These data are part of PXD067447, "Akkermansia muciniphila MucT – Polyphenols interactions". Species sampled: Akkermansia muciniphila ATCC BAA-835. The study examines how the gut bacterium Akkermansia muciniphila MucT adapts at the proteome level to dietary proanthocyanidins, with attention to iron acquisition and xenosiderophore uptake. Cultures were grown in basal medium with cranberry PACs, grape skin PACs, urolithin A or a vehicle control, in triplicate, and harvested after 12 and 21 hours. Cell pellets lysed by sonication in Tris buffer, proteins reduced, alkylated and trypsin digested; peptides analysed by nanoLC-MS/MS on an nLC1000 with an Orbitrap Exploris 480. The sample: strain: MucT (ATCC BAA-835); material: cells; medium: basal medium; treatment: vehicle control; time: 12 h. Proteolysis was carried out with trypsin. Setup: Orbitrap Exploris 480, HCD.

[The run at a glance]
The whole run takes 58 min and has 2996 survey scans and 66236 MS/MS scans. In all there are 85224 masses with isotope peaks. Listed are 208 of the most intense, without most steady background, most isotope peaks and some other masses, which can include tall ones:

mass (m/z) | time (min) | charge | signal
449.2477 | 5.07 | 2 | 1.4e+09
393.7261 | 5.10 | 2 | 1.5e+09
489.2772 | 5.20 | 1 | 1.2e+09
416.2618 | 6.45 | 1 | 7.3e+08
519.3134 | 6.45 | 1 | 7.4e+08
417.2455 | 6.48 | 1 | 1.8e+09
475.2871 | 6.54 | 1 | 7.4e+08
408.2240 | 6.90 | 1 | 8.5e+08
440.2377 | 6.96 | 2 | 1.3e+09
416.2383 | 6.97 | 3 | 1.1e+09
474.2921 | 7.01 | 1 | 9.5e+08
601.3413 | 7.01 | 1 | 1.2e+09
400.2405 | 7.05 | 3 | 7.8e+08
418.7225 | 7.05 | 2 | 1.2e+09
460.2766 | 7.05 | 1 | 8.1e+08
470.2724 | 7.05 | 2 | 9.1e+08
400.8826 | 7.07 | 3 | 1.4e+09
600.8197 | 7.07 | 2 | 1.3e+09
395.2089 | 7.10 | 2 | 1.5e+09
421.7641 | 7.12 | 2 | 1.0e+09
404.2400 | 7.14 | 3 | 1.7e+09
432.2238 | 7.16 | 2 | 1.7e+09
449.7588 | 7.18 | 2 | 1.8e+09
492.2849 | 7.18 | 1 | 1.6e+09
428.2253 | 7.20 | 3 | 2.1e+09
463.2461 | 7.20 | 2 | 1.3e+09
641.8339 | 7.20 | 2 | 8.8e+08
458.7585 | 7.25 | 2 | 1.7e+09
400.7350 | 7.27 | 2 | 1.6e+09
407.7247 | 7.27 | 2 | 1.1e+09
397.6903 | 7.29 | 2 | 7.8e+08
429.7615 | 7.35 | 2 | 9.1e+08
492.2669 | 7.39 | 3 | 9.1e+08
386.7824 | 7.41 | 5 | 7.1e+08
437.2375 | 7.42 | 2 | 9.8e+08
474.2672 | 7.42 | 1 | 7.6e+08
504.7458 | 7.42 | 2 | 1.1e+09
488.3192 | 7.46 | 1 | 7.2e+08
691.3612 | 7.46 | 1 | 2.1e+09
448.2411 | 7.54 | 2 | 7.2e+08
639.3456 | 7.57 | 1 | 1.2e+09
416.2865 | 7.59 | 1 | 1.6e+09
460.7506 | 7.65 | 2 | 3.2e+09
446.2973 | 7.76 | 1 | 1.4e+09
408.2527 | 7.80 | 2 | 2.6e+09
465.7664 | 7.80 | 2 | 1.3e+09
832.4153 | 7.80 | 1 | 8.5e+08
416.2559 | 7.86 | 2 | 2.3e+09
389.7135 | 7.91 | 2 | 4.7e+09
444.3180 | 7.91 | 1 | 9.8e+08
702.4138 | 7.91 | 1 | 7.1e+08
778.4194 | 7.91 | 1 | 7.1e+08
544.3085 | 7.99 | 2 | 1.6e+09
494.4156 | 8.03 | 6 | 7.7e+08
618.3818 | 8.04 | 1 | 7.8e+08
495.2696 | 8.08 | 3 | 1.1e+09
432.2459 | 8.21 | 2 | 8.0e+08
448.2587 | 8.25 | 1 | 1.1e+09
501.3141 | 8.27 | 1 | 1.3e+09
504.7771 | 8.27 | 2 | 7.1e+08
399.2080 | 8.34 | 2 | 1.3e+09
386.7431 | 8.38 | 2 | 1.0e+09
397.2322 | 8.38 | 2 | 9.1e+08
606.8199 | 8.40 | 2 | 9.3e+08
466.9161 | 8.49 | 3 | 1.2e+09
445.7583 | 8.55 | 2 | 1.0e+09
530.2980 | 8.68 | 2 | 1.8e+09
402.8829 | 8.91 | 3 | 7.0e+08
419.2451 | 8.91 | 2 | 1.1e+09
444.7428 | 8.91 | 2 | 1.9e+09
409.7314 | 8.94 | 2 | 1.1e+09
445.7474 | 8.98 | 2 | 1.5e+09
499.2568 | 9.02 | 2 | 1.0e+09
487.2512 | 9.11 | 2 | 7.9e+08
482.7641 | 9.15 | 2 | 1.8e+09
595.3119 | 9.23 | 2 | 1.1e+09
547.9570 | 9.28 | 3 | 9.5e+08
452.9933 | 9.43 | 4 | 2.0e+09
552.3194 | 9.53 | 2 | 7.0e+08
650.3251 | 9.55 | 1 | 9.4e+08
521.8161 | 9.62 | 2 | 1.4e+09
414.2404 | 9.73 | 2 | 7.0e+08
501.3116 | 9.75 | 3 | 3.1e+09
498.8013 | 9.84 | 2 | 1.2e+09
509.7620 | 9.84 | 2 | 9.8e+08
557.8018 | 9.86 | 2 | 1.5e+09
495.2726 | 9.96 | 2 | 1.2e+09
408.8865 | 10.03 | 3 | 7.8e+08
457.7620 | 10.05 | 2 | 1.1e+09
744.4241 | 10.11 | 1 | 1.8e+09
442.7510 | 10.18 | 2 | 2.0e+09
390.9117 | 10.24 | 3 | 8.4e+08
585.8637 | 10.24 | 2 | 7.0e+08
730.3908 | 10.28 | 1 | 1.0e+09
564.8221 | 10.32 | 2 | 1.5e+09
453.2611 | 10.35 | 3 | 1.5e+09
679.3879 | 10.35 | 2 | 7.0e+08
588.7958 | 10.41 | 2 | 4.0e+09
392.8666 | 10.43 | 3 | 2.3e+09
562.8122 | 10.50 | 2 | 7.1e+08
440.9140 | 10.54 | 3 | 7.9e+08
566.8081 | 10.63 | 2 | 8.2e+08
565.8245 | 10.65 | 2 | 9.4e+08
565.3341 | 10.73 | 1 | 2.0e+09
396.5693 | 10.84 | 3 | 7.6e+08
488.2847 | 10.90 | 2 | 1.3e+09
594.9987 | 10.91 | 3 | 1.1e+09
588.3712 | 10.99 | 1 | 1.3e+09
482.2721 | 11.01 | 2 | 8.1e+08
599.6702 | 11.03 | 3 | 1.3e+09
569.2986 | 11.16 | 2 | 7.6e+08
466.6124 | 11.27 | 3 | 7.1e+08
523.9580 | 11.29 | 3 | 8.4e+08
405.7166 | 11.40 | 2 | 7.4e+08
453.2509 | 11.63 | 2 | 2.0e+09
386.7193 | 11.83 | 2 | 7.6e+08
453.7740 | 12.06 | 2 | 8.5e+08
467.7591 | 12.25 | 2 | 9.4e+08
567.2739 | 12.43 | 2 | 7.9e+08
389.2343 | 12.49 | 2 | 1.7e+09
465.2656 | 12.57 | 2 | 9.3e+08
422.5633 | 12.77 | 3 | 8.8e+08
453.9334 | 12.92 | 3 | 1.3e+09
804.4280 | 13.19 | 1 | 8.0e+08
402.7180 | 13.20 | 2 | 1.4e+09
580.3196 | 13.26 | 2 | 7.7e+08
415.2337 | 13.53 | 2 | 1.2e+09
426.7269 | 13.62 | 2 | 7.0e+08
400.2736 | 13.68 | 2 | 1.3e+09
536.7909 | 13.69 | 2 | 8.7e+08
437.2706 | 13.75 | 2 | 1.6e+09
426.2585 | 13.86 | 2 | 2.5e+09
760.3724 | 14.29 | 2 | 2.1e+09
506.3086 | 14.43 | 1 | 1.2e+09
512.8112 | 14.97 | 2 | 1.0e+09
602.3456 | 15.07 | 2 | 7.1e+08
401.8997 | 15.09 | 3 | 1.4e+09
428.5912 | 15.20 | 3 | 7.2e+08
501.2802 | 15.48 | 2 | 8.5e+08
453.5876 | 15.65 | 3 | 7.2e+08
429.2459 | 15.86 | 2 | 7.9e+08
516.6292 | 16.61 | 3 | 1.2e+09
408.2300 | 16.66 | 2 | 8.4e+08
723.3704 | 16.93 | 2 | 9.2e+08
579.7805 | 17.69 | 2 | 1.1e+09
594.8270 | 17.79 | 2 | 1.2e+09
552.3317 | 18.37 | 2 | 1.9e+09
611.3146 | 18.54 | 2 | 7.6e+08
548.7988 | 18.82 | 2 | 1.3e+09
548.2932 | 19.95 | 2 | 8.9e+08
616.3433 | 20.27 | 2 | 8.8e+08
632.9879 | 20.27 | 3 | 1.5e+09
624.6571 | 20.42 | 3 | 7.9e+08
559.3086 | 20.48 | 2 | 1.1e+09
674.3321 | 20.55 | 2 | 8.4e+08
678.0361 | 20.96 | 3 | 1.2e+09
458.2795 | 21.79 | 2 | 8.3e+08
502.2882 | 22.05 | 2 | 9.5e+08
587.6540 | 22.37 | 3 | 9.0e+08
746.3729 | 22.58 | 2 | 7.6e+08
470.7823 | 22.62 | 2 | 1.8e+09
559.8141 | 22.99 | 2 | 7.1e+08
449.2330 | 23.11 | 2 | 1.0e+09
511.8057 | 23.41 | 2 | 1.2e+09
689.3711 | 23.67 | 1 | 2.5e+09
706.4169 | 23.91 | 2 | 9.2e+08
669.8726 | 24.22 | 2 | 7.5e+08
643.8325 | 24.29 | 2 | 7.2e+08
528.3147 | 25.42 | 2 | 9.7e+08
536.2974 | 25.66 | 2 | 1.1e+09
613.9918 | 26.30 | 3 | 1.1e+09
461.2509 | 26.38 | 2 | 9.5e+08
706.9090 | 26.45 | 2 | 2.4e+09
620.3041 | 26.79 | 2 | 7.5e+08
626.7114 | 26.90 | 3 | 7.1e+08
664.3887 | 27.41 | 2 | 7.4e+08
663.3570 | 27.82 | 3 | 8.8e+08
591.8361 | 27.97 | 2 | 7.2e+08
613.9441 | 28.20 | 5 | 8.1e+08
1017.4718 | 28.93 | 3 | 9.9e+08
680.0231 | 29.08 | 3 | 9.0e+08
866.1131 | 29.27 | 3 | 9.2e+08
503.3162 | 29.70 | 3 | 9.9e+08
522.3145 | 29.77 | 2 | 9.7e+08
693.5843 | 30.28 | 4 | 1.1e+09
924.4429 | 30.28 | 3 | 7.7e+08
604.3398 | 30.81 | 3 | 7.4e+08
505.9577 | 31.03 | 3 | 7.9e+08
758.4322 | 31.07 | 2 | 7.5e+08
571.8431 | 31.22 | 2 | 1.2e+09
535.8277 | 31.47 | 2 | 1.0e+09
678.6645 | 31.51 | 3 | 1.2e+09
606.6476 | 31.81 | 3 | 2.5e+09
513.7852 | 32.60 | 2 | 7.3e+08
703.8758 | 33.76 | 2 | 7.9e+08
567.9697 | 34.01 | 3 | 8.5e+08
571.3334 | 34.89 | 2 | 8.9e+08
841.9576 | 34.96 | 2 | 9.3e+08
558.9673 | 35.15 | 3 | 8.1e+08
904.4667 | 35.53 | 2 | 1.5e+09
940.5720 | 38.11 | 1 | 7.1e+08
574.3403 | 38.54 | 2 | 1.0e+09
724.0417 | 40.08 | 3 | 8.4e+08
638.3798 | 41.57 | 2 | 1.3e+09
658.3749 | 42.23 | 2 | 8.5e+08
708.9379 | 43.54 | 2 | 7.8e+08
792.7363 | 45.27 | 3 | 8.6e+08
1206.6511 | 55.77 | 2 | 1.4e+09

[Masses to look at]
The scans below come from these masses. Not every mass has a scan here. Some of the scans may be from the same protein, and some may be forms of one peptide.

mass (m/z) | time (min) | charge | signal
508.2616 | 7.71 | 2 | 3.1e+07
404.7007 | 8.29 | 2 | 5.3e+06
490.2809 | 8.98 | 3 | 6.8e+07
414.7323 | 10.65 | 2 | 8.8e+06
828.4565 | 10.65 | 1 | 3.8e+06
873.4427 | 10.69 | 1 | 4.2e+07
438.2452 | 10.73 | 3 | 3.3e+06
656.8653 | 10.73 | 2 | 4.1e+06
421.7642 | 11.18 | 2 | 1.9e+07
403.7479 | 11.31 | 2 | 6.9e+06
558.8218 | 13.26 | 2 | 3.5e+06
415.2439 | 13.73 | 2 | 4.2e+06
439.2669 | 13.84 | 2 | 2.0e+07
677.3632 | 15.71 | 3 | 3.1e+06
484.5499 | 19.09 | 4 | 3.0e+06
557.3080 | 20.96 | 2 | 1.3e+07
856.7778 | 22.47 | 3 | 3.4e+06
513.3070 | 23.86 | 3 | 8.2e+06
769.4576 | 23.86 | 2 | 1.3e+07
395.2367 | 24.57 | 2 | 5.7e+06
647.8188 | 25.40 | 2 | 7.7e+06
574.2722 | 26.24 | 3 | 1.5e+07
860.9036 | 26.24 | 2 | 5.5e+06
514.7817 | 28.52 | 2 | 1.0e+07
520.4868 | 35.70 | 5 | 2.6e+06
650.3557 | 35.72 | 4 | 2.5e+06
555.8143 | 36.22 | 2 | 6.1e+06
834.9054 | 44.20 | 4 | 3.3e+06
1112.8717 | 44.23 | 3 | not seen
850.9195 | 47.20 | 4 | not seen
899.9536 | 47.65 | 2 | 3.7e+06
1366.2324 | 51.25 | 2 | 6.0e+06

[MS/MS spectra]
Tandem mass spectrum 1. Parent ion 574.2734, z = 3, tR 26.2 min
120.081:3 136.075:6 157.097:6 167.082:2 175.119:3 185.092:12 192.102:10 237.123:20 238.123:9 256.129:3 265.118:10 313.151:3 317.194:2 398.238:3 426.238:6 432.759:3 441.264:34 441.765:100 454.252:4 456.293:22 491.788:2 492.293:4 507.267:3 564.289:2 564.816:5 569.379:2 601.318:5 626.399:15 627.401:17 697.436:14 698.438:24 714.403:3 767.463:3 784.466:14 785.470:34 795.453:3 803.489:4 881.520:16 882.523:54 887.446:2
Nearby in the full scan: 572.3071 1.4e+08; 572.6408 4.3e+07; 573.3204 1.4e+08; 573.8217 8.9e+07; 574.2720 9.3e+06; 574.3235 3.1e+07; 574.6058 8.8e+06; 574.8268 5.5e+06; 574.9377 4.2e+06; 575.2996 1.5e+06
Peak identities: 175.119 y1 | 317.194 y3 | 454.252 y4 | 601.318 y5 | 714.403 y6 | 507.267 y10²⁺ | 564.289 y11²⁺ | 120.081 imm(F)
Proposed peptide: QTNCFNGGNALFHAAR
Chance of being right: 90%
Likely co-fragmented peptide: YTPSAGLPALR (2+, m/z 573.32): 265.118 b2 | 456.293 y4 | 569.379 y5 | 626.399 y6 | 697.436 y7 | 784.466 y8 | 881.520 y9

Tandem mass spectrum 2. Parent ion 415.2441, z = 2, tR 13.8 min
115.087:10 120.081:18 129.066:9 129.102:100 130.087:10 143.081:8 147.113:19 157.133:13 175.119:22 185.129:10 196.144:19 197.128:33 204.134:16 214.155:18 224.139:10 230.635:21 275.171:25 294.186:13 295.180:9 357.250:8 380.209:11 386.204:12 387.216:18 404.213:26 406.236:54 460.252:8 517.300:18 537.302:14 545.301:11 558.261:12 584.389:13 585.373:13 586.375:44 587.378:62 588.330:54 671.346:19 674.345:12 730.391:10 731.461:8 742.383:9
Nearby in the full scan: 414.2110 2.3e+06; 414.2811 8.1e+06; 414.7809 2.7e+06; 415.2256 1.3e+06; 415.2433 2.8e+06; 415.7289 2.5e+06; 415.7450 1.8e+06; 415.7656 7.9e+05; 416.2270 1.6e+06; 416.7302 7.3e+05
Peak identities: 147.113 y1 | 204.134 y2 | 275.171 y3 | 404.213 y4 | 517.300 y5 | 588.330 y6 | 129.102 y1-H2O | 130.087 y1-NH3 | 386.204 y4-H2O | 224.139 b2-H2O | 295.180 b3-H2O | 537.302 b5-H2O | 214.155 a2 | 406.236 parent-H2O²⁺
Proposed peptide: QIALEAGK
Chance of being right: 99%

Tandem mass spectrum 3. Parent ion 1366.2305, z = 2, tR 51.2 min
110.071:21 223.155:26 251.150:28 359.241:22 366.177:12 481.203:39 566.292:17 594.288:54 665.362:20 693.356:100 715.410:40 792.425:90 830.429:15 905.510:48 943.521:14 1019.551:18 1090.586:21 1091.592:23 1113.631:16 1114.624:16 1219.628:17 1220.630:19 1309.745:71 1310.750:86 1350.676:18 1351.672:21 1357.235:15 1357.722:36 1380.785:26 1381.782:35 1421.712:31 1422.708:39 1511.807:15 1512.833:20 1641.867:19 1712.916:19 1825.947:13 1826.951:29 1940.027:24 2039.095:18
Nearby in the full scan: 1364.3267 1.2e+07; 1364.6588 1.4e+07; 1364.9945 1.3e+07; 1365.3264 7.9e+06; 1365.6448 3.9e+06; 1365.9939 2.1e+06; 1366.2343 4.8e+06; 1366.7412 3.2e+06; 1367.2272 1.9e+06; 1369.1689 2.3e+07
Peak identities: no ion series assigned
Proposed peptide: no peptide assigned

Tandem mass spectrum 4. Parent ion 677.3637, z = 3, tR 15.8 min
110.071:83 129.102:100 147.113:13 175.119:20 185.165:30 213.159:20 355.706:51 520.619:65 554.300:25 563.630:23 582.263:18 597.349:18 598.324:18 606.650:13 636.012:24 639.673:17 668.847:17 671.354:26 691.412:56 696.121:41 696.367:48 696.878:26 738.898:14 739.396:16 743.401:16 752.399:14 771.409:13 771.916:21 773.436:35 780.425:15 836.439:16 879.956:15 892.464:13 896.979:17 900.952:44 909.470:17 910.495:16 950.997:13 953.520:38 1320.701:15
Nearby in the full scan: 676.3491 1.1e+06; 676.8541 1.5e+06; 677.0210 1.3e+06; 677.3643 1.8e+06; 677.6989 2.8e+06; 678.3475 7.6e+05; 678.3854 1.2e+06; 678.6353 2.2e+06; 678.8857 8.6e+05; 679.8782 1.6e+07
Peak identities: 175.119 y1 | 554.300 y5 | 355.706 y6²⁺ | 597.349 y10²⁺ | 780.425 y14²⁺ | 563.630 y15³⁺ | 909.470 y16²⁺ | 606.650 y16³⁺ | 639.673 y17³⁺ | 213.159 b2 | 1320.701 b12 | 738.898 b13²⁺ | 879.956 b16²⁺ | 743.401 y13-NH3²⁺ | 771.409 y14-H2O²⁺ | 771.916 y14-NH3²⁺ | 836.439 y15-NH3²⁺ | 900.952 y16-NH3²⁺ | 185.165 a2 | 671.354 parent-H2O³⁺ | 696.367 internal-PDRVID | 739.396 b13²⁺ isotope
Proposed peptide: IVEEGPPDRVIDRPANPR
Chance of being right: 90%

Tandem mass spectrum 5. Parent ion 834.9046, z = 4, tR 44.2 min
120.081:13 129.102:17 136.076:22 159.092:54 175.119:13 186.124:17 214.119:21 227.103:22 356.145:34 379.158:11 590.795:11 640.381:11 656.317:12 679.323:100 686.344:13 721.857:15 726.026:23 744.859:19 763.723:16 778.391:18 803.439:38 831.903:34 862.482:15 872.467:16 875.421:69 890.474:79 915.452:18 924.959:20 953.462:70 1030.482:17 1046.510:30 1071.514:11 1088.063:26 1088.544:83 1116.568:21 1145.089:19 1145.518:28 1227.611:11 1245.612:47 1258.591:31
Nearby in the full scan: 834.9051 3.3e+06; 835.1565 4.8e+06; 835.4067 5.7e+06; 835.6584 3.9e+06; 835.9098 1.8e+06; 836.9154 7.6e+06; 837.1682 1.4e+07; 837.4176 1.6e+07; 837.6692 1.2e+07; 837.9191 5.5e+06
Peak identities: 175.119 y1 | 679.323 y5 | 778.391 y6 | 915.452 y7 | 1030.482 y8 | 1145.518 y9 | 1258.591 y10 | 686.344 y11²⁺ | 721.857 y12²⁺ | 831.903 y14²⁺ | 875.421 y15²⁺ | 924.959 y16²⁺ | 953.462 y17²⁺ | 1046.510 y18²⁺ | 640.381 b6 | 803.439 b7 | 890.474 b8 | 1116.568 b10 | 1245.612 b11 | 744.859 b13²⁺ | 872.467 b8-H2O | 1227.611 b11-H2O | 862.482 a8 | 227.103 internal-PE | 356.145 internal-PEE | 120.081 imm(F) | 136.076 imm(Y) | 159.092 imm(W)
Proposed peptide: AIRELGYSPEEWGVSGYAILDDHVPFMER
Chance of being right: 99%

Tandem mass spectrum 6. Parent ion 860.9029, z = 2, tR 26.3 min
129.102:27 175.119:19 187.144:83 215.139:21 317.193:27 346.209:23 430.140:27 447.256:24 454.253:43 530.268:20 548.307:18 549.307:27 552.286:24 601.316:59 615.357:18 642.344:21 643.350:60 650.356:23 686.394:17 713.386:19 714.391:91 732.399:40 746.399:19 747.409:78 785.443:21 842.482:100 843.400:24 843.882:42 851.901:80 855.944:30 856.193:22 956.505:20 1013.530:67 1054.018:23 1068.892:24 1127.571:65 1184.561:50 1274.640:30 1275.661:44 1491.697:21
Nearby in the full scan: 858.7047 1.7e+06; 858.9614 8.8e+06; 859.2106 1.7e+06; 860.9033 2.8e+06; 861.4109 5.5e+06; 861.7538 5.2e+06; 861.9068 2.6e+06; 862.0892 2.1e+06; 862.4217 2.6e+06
Same neutral mass as scan 1, in a different charge state and at about the same time. Shared peaks include that scan's y1, y3, y4 and y5.
Peak identities: 175.119 y1 | 317.193 y3 | 454.253 y4 | 601.316 y5 | 785.443 y7 | 956.505 y9 | 1013.530 y10 | 1127.571 y11 | 1274.640 y12 | 1491.697 y14 | 430.140 b4-NH3 | 851.901 parent-H2O²⁺
Proposed peptide: QTNCFNGGNALFHAAR
Chance of being right: 99%

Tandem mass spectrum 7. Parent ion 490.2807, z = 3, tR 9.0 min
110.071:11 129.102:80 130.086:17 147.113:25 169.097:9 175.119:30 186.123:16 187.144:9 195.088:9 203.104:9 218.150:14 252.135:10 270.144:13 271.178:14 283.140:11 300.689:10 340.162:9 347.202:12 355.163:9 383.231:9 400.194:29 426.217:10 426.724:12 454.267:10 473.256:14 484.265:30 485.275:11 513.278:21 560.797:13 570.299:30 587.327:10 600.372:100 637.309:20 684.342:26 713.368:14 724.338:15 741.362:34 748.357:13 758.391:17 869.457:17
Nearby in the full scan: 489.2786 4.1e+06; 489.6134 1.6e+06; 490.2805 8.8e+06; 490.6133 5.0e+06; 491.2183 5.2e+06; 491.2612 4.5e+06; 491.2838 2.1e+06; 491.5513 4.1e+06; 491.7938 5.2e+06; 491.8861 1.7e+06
Peak identities: 147.113 y1 | 218.150 y2 | 600.372 y6 | 300.689 y6²⁺ | 400.194 b4 | 513.278 b5 | 570.299 b6 | 684.342 b7 | 741.362 b8 | 869.457 b9 | 129.102 y1-H2O | 130.086 y1-NH3 | 724.338 b8-NH3 | 426.724 b9-NH3²⁺ | 560.797 b12-H2O²⁺ | 713.368 a8 | 169.097 internal-PA | 186.123 internal-GK | 252.135 internal-PAT-H2O | 270.144 internal-PAT | 383.231 internal-PATL | 454.267 internal-PATLA
Proposed peptide: RGGELGNGKPATLAK
Chance of being right: 99%

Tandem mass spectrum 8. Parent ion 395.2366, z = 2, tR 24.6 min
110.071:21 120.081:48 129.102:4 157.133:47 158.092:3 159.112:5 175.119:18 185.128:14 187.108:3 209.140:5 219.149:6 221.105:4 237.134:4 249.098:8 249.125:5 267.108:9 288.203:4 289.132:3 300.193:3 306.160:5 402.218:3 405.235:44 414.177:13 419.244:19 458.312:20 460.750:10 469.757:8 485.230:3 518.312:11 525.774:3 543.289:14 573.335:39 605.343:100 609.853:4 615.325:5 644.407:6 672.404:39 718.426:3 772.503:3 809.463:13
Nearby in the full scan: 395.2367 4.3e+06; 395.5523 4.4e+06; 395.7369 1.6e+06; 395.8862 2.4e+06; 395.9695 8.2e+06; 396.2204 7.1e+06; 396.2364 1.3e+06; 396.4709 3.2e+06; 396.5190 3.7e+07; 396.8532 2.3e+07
Peak identities: 175.119 y1 | 306.160 y2 | 419.244 y3 | 518.312 y4 | 605.343 y5 | 718.426 y6 | 185.128 b2 | 158.092 y1-NH3 | 289.132 y2-NH3 | 402.218 y3-NH3 | 157.133 a2 | 300.193 internal-LSV
Proposed peptide: ALSVLMR
Chance of being right: 99%

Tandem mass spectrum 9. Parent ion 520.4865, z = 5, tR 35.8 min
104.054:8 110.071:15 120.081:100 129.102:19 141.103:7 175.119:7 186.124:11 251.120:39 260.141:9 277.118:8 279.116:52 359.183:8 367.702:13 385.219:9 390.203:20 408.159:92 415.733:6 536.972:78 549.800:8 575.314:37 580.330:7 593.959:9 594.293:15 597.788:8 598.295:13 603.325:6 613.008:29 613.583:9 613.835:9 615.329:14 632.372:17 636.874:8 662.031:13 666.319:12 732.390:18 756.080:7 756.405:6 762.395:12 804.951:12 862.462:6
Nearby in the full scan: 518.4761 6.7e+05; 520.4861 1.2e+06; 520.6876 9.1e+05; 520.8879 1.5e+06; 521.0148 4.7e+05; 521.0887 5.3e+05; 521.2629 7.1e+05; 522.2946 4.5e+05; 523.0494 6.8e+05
Peak identities: 175.119 y1 | 632.372 y5 | 385.219 y6²⁺ | 804.951 y14²⁺ | 536.972 y14³⁺ | 862.462 y15²⁺ | 575.314 y15³⁺ | 613.008 y16³⁺ | 662.031 y17³⁺ | 756.080 y20³⁺ | 615.329 b6 | 762.395 b7 | 732.390 b20³⁺ | 598.295 b6-NH3 | 186.124 internal-GK | 110.071 imm(H) | 120.081 imm(F)
Proposed peptide: FGKAPNFLDPVRGLLTCHIDTKR
Chance of being right: 90%

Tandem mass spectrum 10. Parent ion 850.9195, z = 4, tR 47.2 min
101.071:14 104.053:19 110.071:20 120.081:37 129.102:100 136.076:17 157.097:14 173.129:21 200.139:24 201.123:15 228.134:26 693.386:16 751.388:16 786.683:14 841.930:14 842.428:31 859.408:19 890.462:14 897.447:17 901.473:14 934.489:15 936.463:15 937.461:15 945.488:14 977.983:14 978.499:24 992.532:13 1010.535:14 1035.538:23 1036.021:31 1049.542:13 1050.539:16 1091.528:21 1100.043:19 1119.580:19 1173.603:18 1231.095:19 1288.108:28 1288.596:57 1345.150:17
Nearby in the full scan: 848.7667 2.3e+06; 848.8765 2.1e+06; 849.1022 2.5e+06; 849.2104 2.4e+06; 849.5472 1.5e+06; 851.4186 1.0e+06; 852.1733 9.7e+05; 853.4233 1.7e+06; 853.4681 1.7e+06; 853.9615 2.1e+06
Peak identities: 977.983 y17²⁺ | 1288.108 y22²⁺ | 157.097 b2 | 129.102 a2 | 101.071 imm(Q) | 110.071 imm(H) | 120.081 imm(F)
Proposed peptide: GVDTLNLIDDFQDGNWWHTSKDNIGILGEK
Chance of being right: 60%
Other possibilities: none of these, probability 40%

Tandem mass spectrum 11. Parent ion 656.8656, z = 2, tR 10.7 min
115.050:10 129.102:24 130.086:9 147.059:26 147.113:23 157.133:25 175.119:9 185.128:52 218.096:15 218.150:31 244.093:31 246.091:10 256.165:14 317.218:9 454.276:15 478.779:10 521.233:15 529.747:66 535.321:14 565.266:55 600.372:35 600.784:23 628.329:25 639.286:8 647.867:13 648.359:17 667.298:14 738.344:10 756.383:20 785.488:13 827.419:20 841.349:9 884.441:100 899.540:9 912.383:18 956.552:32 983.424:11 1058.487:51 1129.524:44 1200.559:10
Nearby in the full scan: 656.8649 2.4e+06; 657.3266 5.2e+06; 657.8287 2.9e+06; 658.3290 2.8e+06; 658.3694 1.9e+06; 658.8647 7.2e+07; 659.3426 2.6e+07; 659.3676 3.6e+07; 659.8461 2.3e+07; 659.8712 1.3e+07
Against scan 7, the neutral mass is about 156.10 Da lighter. Recurring here: that scan's y1, y2 and y6. Shifted by that mass: scan 7's b4 to 244.093 (b3 here).
Peak identities: 147.113 y1 | 218.150 y2 | 600.372 y6 | 785.488 y8 | 956.552 y10 | 478.779 y10²⁺ | 535.321 y11²⁺ | 115.050 b2 | 244.093 b3 | 129.102 y1-H2O | 130.086 y1-NH3
Proposed peptide: GGELGNGKPATLAK
Chance of being right: 99%

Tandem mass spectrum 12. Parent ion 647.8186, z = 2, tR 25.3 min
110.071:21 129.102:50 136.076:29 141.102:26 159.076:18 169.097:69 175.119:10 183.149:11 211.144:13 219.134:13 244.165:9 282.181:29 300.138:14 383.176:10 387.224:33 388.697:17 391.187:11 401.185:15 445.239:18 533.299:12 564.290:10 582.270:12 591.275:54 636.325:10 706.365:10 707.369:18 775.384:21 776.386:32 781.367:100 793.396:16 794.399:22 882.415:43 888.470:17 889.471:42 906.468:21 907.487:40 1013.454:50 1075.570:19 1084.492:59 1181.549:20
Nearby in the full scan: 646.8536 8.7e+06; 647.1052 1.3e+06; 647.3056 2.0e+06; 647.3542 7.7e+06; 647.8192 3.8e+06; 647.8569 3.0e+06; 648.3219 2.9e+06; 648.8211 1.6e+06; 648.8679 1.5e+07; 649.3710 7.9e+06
Peak identities: 175.119 y1 | 781.367 y6 | 391.187 y6²⁺ | 882.415 y7 | 1013.454 y8 | 1084.492 y9 | 1181.549 y10 | 591.275 y10²⁺ | 211.144 b2 | 282.181 b3 | 582.270 y10-H2O²⁺ | 183.149 a2 | 141.102 internal-PA-CO | 169.097 internal-PA | 300.138 internal-PAM | 401.185 internal-PAMT | 136.076 imm(Y)
Proposed peptide: IPAMTPQSMYR
Chance of being right: 99%
Likely co-fragmented peptide: HGQAVAAASLPALS (2+, m/z 646.85): 219.134 y2 | 387.224 y4 | 564.290 b6 | 706.365 b8 | 793.396 b9

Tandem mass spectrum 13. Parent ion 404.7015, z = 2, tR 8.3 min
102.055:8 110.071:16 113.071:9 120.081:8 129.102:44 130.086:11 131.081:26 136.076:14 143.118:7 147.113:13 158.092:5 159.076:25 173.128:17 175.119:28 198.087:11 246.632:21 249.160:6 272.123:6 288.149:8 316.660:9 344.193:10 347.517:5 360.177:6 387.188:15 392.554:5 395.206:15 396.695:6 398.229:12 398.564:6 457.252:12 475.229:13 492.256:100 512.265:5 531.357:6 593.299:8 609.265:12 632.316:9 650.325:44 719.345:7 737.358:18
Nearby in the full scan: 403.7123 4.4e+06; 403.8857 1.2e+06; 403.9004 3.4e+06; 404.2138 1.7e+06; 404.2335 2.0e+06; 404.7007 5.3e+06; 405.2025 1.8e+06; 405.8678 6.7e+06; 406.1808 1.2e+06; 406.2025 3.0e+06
Peak identities: 175.119 y1 | 395.206 y3 | 492.256 y4 | 246.632 y4²⁺ | 593.299 y5 | 650.325 y6 | 737.358 y7 | 159.076 b2 | 158.092 y1-NH3 | 475.229 y4-NH3 | 288.149 y5-H2O²⁺ | 632.316 y6-H2O | 316.660 y6-H2O²⁺ | 719.345 y7-H2O | 360.177 y7-H2O²⁺ | 198.087 b3-H2O | 131.081 a2 | 136.076 imm(Y)
Proposed peptide: ASGTPGYR
Chance of being right: 98%

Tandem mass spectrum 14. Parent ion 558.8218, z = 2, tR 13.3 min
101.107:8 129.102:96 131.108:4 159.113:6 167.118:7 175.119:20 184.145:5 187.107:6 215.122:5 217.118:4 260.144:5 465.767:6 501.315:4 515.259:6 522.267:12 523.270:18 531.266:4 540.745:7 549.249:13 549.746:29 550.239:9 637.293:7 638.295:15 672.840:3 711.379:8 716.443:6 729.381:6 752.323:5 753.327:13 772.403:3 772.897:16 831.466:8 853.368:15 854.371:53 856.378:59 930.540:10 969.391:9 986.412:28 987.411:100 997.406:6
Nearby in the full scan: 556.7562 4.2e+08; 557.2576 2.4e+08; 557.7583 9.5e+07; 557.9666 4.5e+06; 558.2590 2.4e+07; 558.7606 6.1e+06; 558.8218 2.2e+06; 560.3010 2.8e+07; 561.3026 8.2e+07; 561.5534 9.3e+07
Peak identities: 175.119 y1 | 501.315 y4 | 716.443 y6 | 831.466 y7 | 930.540 y8 | 465.767 y8²⁺ | 187.107 b2 | 159.113 a2 | 101.107 imm(K)
Proposed peptide: SVVDSKLVNR
Chance of being right: 90%

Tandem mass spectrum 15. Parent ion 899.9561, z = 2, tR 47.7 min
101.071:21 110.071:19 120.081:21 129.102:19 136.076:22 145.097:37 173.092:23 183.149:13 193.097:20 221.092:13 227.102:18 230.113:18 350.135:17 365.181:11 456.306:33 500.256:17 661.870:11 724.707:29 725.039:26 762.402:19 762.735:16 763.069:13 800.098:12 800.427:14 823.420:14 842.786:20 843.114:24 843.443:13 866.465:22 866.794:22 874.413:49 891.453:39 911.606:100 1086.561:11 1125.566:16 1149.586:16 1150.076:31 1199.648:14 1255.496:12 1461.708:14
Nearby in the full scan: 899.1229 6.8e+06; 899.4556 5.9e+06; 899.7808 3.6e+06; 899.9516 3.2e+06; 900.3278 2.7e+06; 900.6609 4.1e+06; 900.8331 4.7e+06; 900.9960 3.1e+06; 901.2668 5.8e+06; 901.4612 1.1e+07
Peak identities: 101.071 a1 | 891.453 parent-NH3²⁺
Proposed peptide: QPLPEWMINLDMVGR
Chance of being right: 50%
Other possibilities: none of these, probability 50%

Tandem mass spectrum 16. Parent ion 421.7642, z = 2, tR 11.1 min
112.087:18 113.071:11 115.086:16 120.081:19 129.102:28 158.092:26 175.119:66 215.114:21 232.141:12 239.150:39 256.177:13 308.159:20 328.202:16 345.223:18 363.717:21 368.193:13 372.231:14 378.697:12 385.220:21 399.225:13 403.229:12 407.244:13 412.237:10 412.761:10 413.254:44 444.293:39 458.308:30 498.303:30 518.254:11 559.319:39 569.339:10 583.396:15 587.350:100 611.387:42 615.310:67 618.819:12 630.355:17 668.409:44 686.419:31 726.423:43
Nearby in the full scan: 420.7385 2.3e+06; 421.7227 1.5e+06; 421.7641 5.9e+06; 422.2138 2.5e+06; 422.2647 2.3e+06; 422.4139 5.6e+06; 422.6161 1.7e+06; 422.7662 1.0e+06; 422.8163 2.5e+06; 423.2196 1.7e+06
Peak identities: 175.119 y1 | 232.141 y2 | 345.223 y3 | 458.308 y4 | 587.350 y5 | 372.231 y6²⁺ | 256.177 b2 | 385.220 b3 | 498.303 b4 | 611.387 b5 | 668.409 b6 | 158.092 y1-NH3 | 215.114 y2-NH3 | 569.339 y5-H2O | 726.423 y6-NH3 | 363.717 y6-NH3²⁺ | 239.150 b2-NH3 | 368.193 b3-NH3 | 583.396 a5 | 412.761 parent-H2O²⁺ | 413.254 parent-NH3²⁺ | 112.087 imm(R-NH3)
Proposed peptide: VREILGR
Chance of being right: 99%

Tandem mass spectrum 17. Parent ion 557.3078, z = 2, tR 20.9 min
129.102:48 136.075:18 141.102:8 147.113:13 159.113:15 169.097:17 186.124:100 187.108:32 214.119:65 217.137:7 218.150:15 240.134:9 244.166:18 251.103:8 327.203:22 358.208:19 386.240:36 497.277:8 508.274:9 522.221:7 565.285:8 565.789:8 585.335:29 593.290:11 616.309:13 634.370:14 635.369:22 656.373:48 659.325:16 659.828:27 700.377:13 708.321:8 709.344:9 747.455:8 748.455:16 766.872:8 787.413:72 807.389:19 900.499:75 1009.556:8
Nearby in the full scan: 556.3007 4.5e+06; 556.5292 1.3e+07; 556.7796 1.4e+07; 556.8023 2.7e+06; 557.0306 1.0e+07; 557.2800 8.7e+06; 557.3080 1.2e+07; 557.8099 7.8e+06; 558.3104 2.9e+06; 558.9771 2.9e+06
Peak identities: 147.113 y1 | 244.166 y2 | 358.208 y3 | 585.335 y6 | 656.373 y7 | 787.413 y8 | 900.499 y9 | 214.119 b2 | 327.203 b3 | 129.102 y1-H2O | 186.124 a2
Proposed peptide: NVIMAGGINPK
Chance of being right: 99%
Likely co-fragmented peptide: VKDYSVDVSTDGEKWQPAAK (4+, m/z 556.53): 218.150 y2 | 386.240 y4 | 593.290 b5 | 700.377 y6 | 807.389 b7

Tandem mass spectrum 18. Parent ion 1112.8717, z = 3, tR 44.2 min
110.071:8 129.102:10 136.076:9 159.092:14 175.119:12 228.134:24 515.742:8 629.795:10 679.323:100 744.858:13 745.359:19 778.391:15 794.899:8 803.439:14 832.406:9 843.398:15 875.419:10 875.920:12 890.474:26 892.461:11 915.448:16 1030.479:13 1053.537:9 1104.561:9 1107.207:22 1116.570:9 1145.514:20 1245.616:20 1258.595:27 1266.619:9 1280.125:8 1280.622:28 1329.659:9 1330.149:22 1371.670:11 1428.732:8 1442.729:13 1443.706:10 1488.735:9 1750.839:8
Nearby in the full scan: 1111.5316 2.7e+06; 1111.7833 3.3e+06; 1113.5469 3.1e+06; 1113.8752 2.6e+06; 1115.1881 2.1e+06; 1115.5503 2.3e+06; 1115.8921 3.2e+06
Same neutral mass as scan 5, in a different charge state and at about the same time. Shared peaks include scan 5's y1, y5, y6, y7, y8, y9, y10 and y15²⁺.
Peak identities: 175.119 y1 | 679.323 y5 | 778.391 y6 | 915.448 y7 | 1030.479 y8 | 515.742 y8²⁺ | 1145.514 y9 | 1258.595 y10 | 629.795 y10²⁺ | 1371.670 y11 | 1442.729 y12 | 875.419 y15²⁺ | 803.439 b7 | 890.474 b8 | 1116.570 b10 | 1245.616 b11 | 1488.735 b13 | 744.858 b13²⁺ | 1280.125 b23²⁺ | 1329.659 b24²⁺ | 1107.207 parent-NH3³⁺ | 110.071 imm(H) | 136.076 imm(Y) | 159.092 imm(W) | 745.359 b13²⁺ isotope | 875.920 y15²⁺ isotope | 1330.149 b24²⁺ isotope
Proposed peptide: AIRELGYSPEEWGVSGYAILDDHVPFMER
Chance of being right: 99%

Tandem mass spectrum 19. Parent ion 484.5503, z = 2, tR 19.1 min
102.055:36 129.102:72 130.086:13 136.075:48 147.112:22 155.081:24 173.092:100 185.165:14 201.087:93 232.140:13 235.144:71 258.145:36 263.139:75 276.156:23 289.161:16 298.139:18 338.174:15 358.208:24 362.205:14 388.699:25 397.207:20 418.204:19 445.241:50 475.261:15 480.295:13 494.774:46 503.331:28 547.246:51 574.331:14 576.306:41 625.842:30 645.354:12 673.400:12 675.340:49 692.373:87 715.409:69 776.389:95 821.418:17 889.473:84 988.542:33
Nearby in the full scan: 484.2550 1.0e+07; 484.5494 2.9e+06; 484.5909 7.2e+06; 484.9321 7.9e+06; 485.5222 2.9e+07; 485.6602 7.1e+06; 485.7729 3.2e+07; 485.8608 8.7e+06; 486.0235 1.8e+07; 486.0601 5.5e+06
Peak identities: no ion series assigned
Proposed peptide: unassigned
Part of the spectrum fits: AEVYVLTKEEGGR (3+, m/z 484.26): 201.087 b2 | 232.140 y2 | 289.161 y3 | 418.204 y4 | 547.246 y5 | 675.340 y6 | 776.389 y7 | 889.473 y8 | 988.542 y9

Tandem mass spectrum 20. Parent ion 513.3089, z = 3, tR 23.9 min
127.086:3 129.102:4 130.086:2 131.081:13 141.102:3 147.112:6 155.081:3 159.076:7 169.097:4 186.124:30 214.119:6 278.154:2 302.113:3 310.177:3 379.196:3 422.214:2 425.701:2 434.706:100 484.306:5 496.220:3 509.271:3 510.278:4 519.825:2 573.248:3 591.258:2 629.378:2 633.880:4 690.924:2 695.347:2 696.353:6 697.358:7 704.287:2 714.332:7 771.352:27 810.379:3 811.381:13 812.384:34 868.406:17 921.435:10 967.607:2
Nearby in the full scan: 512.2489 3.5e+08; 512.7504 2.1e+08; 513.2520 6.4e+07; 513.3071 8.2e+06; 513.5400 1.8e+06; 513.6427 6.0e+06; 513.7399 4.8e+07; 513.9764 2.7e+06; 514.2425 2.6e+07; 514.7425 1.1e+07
Peak identities: 629.378 y6 | 967.607 y9 | 484.306 y9²⁺ | 519.825 y10²⁺ | 633.880 y12²⁺ | 159.076 b2 | 131.081 a2
Proposed peptide: SALVEAPLKGGQLVR
Chance of being right: 90%

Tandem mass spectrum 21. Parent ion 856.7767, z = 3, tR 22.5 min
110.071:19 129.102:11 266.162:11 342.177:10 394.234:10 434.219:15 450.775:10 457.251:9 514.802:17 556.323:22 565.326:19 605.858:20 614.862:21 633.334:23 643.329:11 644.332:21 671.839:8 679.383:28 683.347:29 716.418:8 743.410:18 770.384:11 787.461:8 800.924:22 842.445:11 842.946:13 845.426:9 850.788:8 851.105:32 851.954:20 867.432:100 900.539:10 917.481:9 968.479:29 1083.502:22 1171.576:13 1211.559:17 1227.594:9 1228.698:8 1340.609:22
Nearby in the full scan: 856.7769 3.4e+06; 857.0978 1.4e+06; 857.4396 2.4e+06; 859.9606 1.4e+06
Peak identities: 457.251 y4 | 683.347 y6 | 342.177 y6²⁺ | 770.384 y7 | 867.432 y8 | 434.219 y8²⁺ | 968.479 y9 | 1083.502 y10 | 1211.559 y11 | 1340.609 y12 | 266.162 b2 | 716.418 b6 | 787.461 b7 | 394.234 b7²⁺ | 900.539 b8 | 450.775 b8²⁺ | 514.802 b9²⁺ | 565.326 b10²⁺ | 614.862 b11²⁺ | 679.383 b12²⁺ | 743.410 b13²⁺ | 800.924 b14²⁺ | 556.323 b10-H2O²⁺ | 605.858 b11-H2O²⁺ | 842.445 b15-H2O²⁺ | 842.946 b15-NH3²⁺ | 851.105 parent-NH3³⁺ | 110.071 imm(H)
Proposed peptide: HKISLHALQTVEQDTPSPENRPA
Chance of being right: 99%

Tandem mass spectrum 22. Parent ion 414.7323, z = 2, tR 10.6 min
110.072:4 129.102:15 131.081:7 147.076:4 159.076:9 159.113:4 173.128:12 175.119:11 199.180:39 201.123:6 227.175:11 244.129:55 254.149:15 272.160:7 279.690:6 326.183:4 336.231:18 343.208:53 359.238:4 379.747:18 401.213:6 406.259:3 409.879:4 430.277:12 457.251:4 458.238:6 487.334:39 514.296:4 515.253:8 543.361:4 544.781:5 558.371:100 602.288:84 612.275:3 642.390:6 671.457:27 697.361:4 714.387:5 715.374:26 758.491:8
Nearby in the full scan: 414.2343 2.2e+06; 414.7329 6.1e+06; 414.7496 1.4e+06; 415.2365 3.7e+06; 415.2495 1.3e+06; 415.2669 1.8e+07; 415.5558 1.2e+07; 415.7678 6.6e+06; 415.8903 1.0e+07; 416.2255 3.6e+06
Peak identities: 175.119 y1 | 343.208 y3 | 458.238 y4 | 515.253 y5 | 602.288 y6 | 715.374 y7 | 227.175 b2 | 326.183 y3-NH3 | 697.361 y7-H2O | 199.180 a2
Proposed peptide: ILSGDPAR
Chance of being right: 99%
Likely co-fragmented peptide: ASIAALRK (2+, m/z 415.27): 159.076 b2 | 272.160 b3 | 487.334 y4 | 558.371 y5 | 671.457 y6 | 758.491 y7

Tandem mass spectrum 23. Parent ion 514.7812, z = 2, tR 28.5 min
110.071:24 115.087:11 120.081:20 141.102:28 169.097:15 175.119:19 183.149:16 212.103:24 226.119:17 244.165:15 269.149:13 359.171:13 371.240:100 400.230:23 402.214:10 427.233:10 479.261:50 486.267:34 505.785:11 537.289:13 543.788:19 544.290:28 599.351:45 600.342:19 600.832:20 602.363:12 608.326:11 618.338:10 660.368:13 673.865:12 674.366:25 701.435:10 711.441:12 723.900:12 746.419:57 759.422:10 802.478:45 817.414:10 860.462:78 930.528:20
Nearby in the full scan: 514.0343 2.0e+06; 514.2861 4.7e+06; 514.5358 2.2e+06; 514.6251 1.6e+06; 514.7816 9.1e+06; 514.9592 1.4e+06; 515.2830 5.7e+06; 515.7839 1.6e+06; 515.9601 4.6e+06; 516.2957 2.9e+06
Peak identities: 175.119 y1 | 371.240 y3 | 486.267 y4 | 599.351 y5 | 746.419 y6 | 860.462 y7 | 479.261 y8²⁺ | 169.097 b2 | 141.102 a2 | 212.103 internal-PN | 359.171 internal-PNF | 120.081 imm(F)
Proposed peptide: APNFLDPVR
Chance of being right: 99%

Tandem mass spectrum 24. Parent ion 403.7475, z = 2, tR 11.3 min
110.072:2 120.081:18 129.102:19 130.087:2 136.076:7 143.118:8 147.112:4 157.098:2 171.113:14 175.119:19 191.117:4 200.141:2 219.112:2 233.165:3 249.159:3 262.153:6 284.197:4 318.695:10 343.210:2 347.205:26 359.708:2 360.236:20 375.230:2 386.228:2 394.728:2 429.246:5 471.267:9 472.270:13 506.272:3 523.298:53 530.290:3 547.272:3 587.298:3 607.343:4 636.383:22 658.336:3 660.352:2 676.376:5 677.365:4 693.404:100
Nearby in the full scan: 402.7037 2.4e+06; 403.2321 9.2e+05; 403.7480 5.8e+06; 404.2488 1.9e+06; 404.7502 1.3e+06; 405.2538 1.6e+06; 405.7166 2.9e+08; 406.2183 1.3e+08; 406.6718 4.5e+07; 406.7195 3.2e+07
Peak identities: 175.119 y1 | 360.236 y3 | 523.298 y4 | 262.153 y4²⁺ | 636.383 y5 | 318.695 y5²⁺ | 693.404 y6 | 347.205 y6²⁺ | 171.113 b2 | 284.197 b3 | 343.210 y3-NH3 | 506.272 y4-NH3 | 676.376 y6-NH3 | 429.246 b4-H2O | 143.118 a2 | 136.076 imm(Y)
Proposed peptide: IGLYGKR
Chance of being right: 99%

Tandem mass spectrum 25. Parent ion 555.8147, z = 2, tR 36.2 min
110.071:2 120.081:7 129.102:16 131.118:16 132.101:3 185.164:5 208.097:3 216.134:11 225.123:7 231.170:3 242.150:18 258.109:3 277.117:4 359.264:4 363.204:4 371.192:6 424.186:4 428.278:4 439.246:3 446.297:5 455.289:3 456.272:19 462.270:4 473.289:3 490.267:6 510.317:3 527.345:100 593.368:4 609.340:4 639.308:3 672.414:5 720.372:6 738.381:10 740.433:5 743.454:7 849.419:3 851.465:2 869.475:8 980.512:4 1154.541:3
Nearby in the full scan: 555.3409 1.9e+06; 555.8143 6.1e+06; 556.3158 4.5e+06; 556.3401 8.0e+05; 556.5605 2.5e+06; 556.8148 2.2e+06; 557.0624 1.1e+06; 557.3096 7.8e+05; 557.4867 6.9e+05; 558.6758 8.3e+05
Peak identities: 132.101 y1 | 231.170 y2 | 359.264 y3 | 446.297 y4 | 593.368 y5 | 740.433 y6 | 869.475 y7 | 242.150 b2 | 371.192 b3 | 490.267 b8²⁺ | 851.465 y7-H2O | 980.512 y8-NH3 | 225.123 b2-NH3 | 363.204 internal-FSK | 424.186 internal-EFF | 462.270 internal-FSKV | 120.081 imm(F)
Proposed peptide: LQEFFSKVL
Chance of being right: 99%

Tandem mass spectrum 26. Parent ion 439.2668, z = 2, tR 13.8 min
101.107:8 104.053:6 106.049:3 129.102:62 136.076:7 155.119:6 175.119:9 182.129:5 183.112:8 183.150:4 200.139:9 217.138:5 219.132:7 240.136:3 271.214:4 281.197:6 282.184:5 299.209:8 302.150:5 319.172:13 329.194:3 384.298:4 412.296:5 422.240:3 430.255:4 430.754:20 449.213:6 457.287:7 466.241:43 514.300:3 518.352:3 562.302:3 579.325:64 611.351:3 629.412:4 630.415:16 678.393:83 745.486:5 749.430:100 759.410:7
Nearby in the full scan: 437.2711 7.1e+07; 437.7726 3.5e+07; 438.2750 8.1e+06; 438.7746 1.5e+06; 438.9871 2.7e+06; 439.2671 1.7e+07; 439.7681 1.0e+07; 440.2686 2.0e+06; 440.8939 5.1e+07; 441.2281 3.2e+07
Peak identities: 175.119 y1 | 319.172 y3 | 466.241 y4 | 579.325 y5 | 678.393 y6 | 749.430 y7 | 200.139 b2 | 299.209 b3 | 412.296 b4 | 302.150 y3-NH3 | 449.213 y4-NH3 | 562.302 y5-NH3 | 182.129 b2-H2O | 183.112 b2-NH3 | 281.197 b3-H2O | 282.184 b3-NH3 | 101.107 a1 | 271.214 a3 | 384.298 a4 | 430.754 parent-NH3²⁺
Proposed peptide: KAVLFGSR
Chance of being right: 99%

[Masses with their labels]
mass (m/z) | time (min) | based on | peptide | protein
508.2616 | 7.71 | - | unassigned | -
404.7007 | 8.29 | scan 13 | ASGTPGYR | Peptidase M28 (B2ULT4)
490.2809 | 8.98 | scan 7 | RGGELGNGKPATLAK | DUF1009 domain-containing protein (B2UQI2)
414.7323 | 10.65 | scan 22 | ILSGDPAR | Peptidase M28 (B2ULT4)
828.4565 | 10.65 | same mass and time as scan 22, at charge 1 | ILSGDPAR | Peptidase M28 (B2ULT4)
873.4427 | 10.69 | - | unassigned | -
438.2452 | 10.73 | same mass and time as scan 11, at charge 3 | GGELGNGKPATLAK | DUF1009 domain-containing protein (B2UQI2)
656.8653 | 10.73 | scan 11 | GGELGNGKPATLAK | DUF1009 domain-containing protein (B2UQI2)
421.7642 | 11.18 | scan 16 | VREILGR | Amino-acid N-acetyltransferase (B2UPV7)
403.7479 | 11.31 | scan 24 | IGLYGKR | ABC transporter related (B2UKZ4)
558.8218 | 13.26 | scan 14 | SVVDSKLVNR | Amino-acid N-acetyltransferase (B2UPV7)
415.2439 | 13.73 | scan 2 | QIALEAGK | DUF1009 domain-containing protein (B2UQI2)
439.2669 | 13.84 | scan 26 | KAVLFGSR | Nucleotidyltransferase domain-containing protein (A0AAX0WL26)
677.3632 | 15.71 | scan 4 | IVEEGPPDRVIDRPANPR | ABC transporter related (B2UKZ4)
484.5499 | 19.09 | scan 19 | unassigned | -
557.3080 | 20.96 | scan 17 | NVIMAGGINPK | DUF1009 domain-containing protein (B2UQI2)
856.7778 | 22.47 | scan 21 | HKISLHALQTVEQDTPSPENRPA | DUF1009 domain-containing protein (B2UQI2)
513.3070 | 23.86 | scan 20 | SALVEAPLKGGQLVR | Amino-acid N-acetyltransferase (B2UPV7)
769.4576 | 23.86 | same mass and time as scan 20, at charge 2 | SALVEAPLKGGQLVR | Amino-acid N-acetyltransferase (B2UPV7)
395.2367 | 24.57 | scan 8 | ALSVLMR | DUF1009 domain-containing protein (B2UQI2)
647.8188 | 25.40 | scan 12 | IPAMTPQSMYR | Peptidase M28 (B2ULT4)
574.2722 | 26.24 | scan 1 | QTNCFNGGNALFHAAR | Peptidase M28 (B2ULT4)
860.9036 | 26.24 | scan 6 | QTNCFNGGNALFHAAR | Peptidase M28 (B2ULT4)
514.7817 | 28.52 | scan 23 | APNFLDPVR | Peptidase M28 (B2ULT4)
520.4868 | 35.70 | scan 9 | FGKAPNFLDPVRGLLTCHIDTKR | Peptidase M28 (B2ULT4)
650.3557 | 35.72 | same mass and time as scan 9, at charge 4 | FGKAPNFLDPVRGLLTCHIDTKR | Peptidase M28 (B2ULT4)
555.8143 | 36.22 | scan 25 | LQEFFSKVL | ABC transporter related (B2UKZ4)
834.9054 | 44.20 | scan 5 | AIRELGYSPEEWGVSGYAILDDHVPFMER | Peptidase M28 (B2ULT4)
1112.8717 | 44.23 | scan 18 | AIRELGYSPEEWGVSGYAILDDHVPFMER | Peptidase M28 (B2ULT4)
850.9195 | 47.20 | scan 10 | GVDTLNLIDDFQDGNWWHTSKDNIGILGEK (uncertain) | Peptidase M28 (B2ULT4), if the peptide is right
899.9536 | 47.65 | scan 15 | QPLPEWMINLDMVGR (uncertain) | Peptidase M28 (B2ULT4), if the peptide is right
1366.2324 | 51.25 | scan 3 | unassigned | -

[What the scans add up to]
- Scans 1, 5, 6, 9, 12, 13, 18, 22 and 23: 7 peptides of Peptidase M28 (Amuc_0134, B2ULT4). These scans cover residues 37-52, 60-67, 107-129, 153-160, 218-228 and 233-261 of its 314 residues. Scans 10 and 15 may belong here too.
- Scans 2, 7, 8, 11, 17 and 21: 6 peptides of DUF1009 domain-containing protein (Amuc_0884, B2UQI2). These scans cover residues 76-86, 97-103, 198-212, 242-249 and 265-287 of its 287 residues.
- Scans 4, 24 and 25: 3 peptides of ABC transporter related (Amuc_1445, B2UKZ4). These scans cover residues 133-139 and 223-249 of its 249 residues.
- Scans 14, 16 and 20: 3 peptides of Amino-acid N-acetyltransferase (Amuc_2178, B2UPV7). These scans cover residues 67-81, 84-90 and 223-232 of its 352 residues.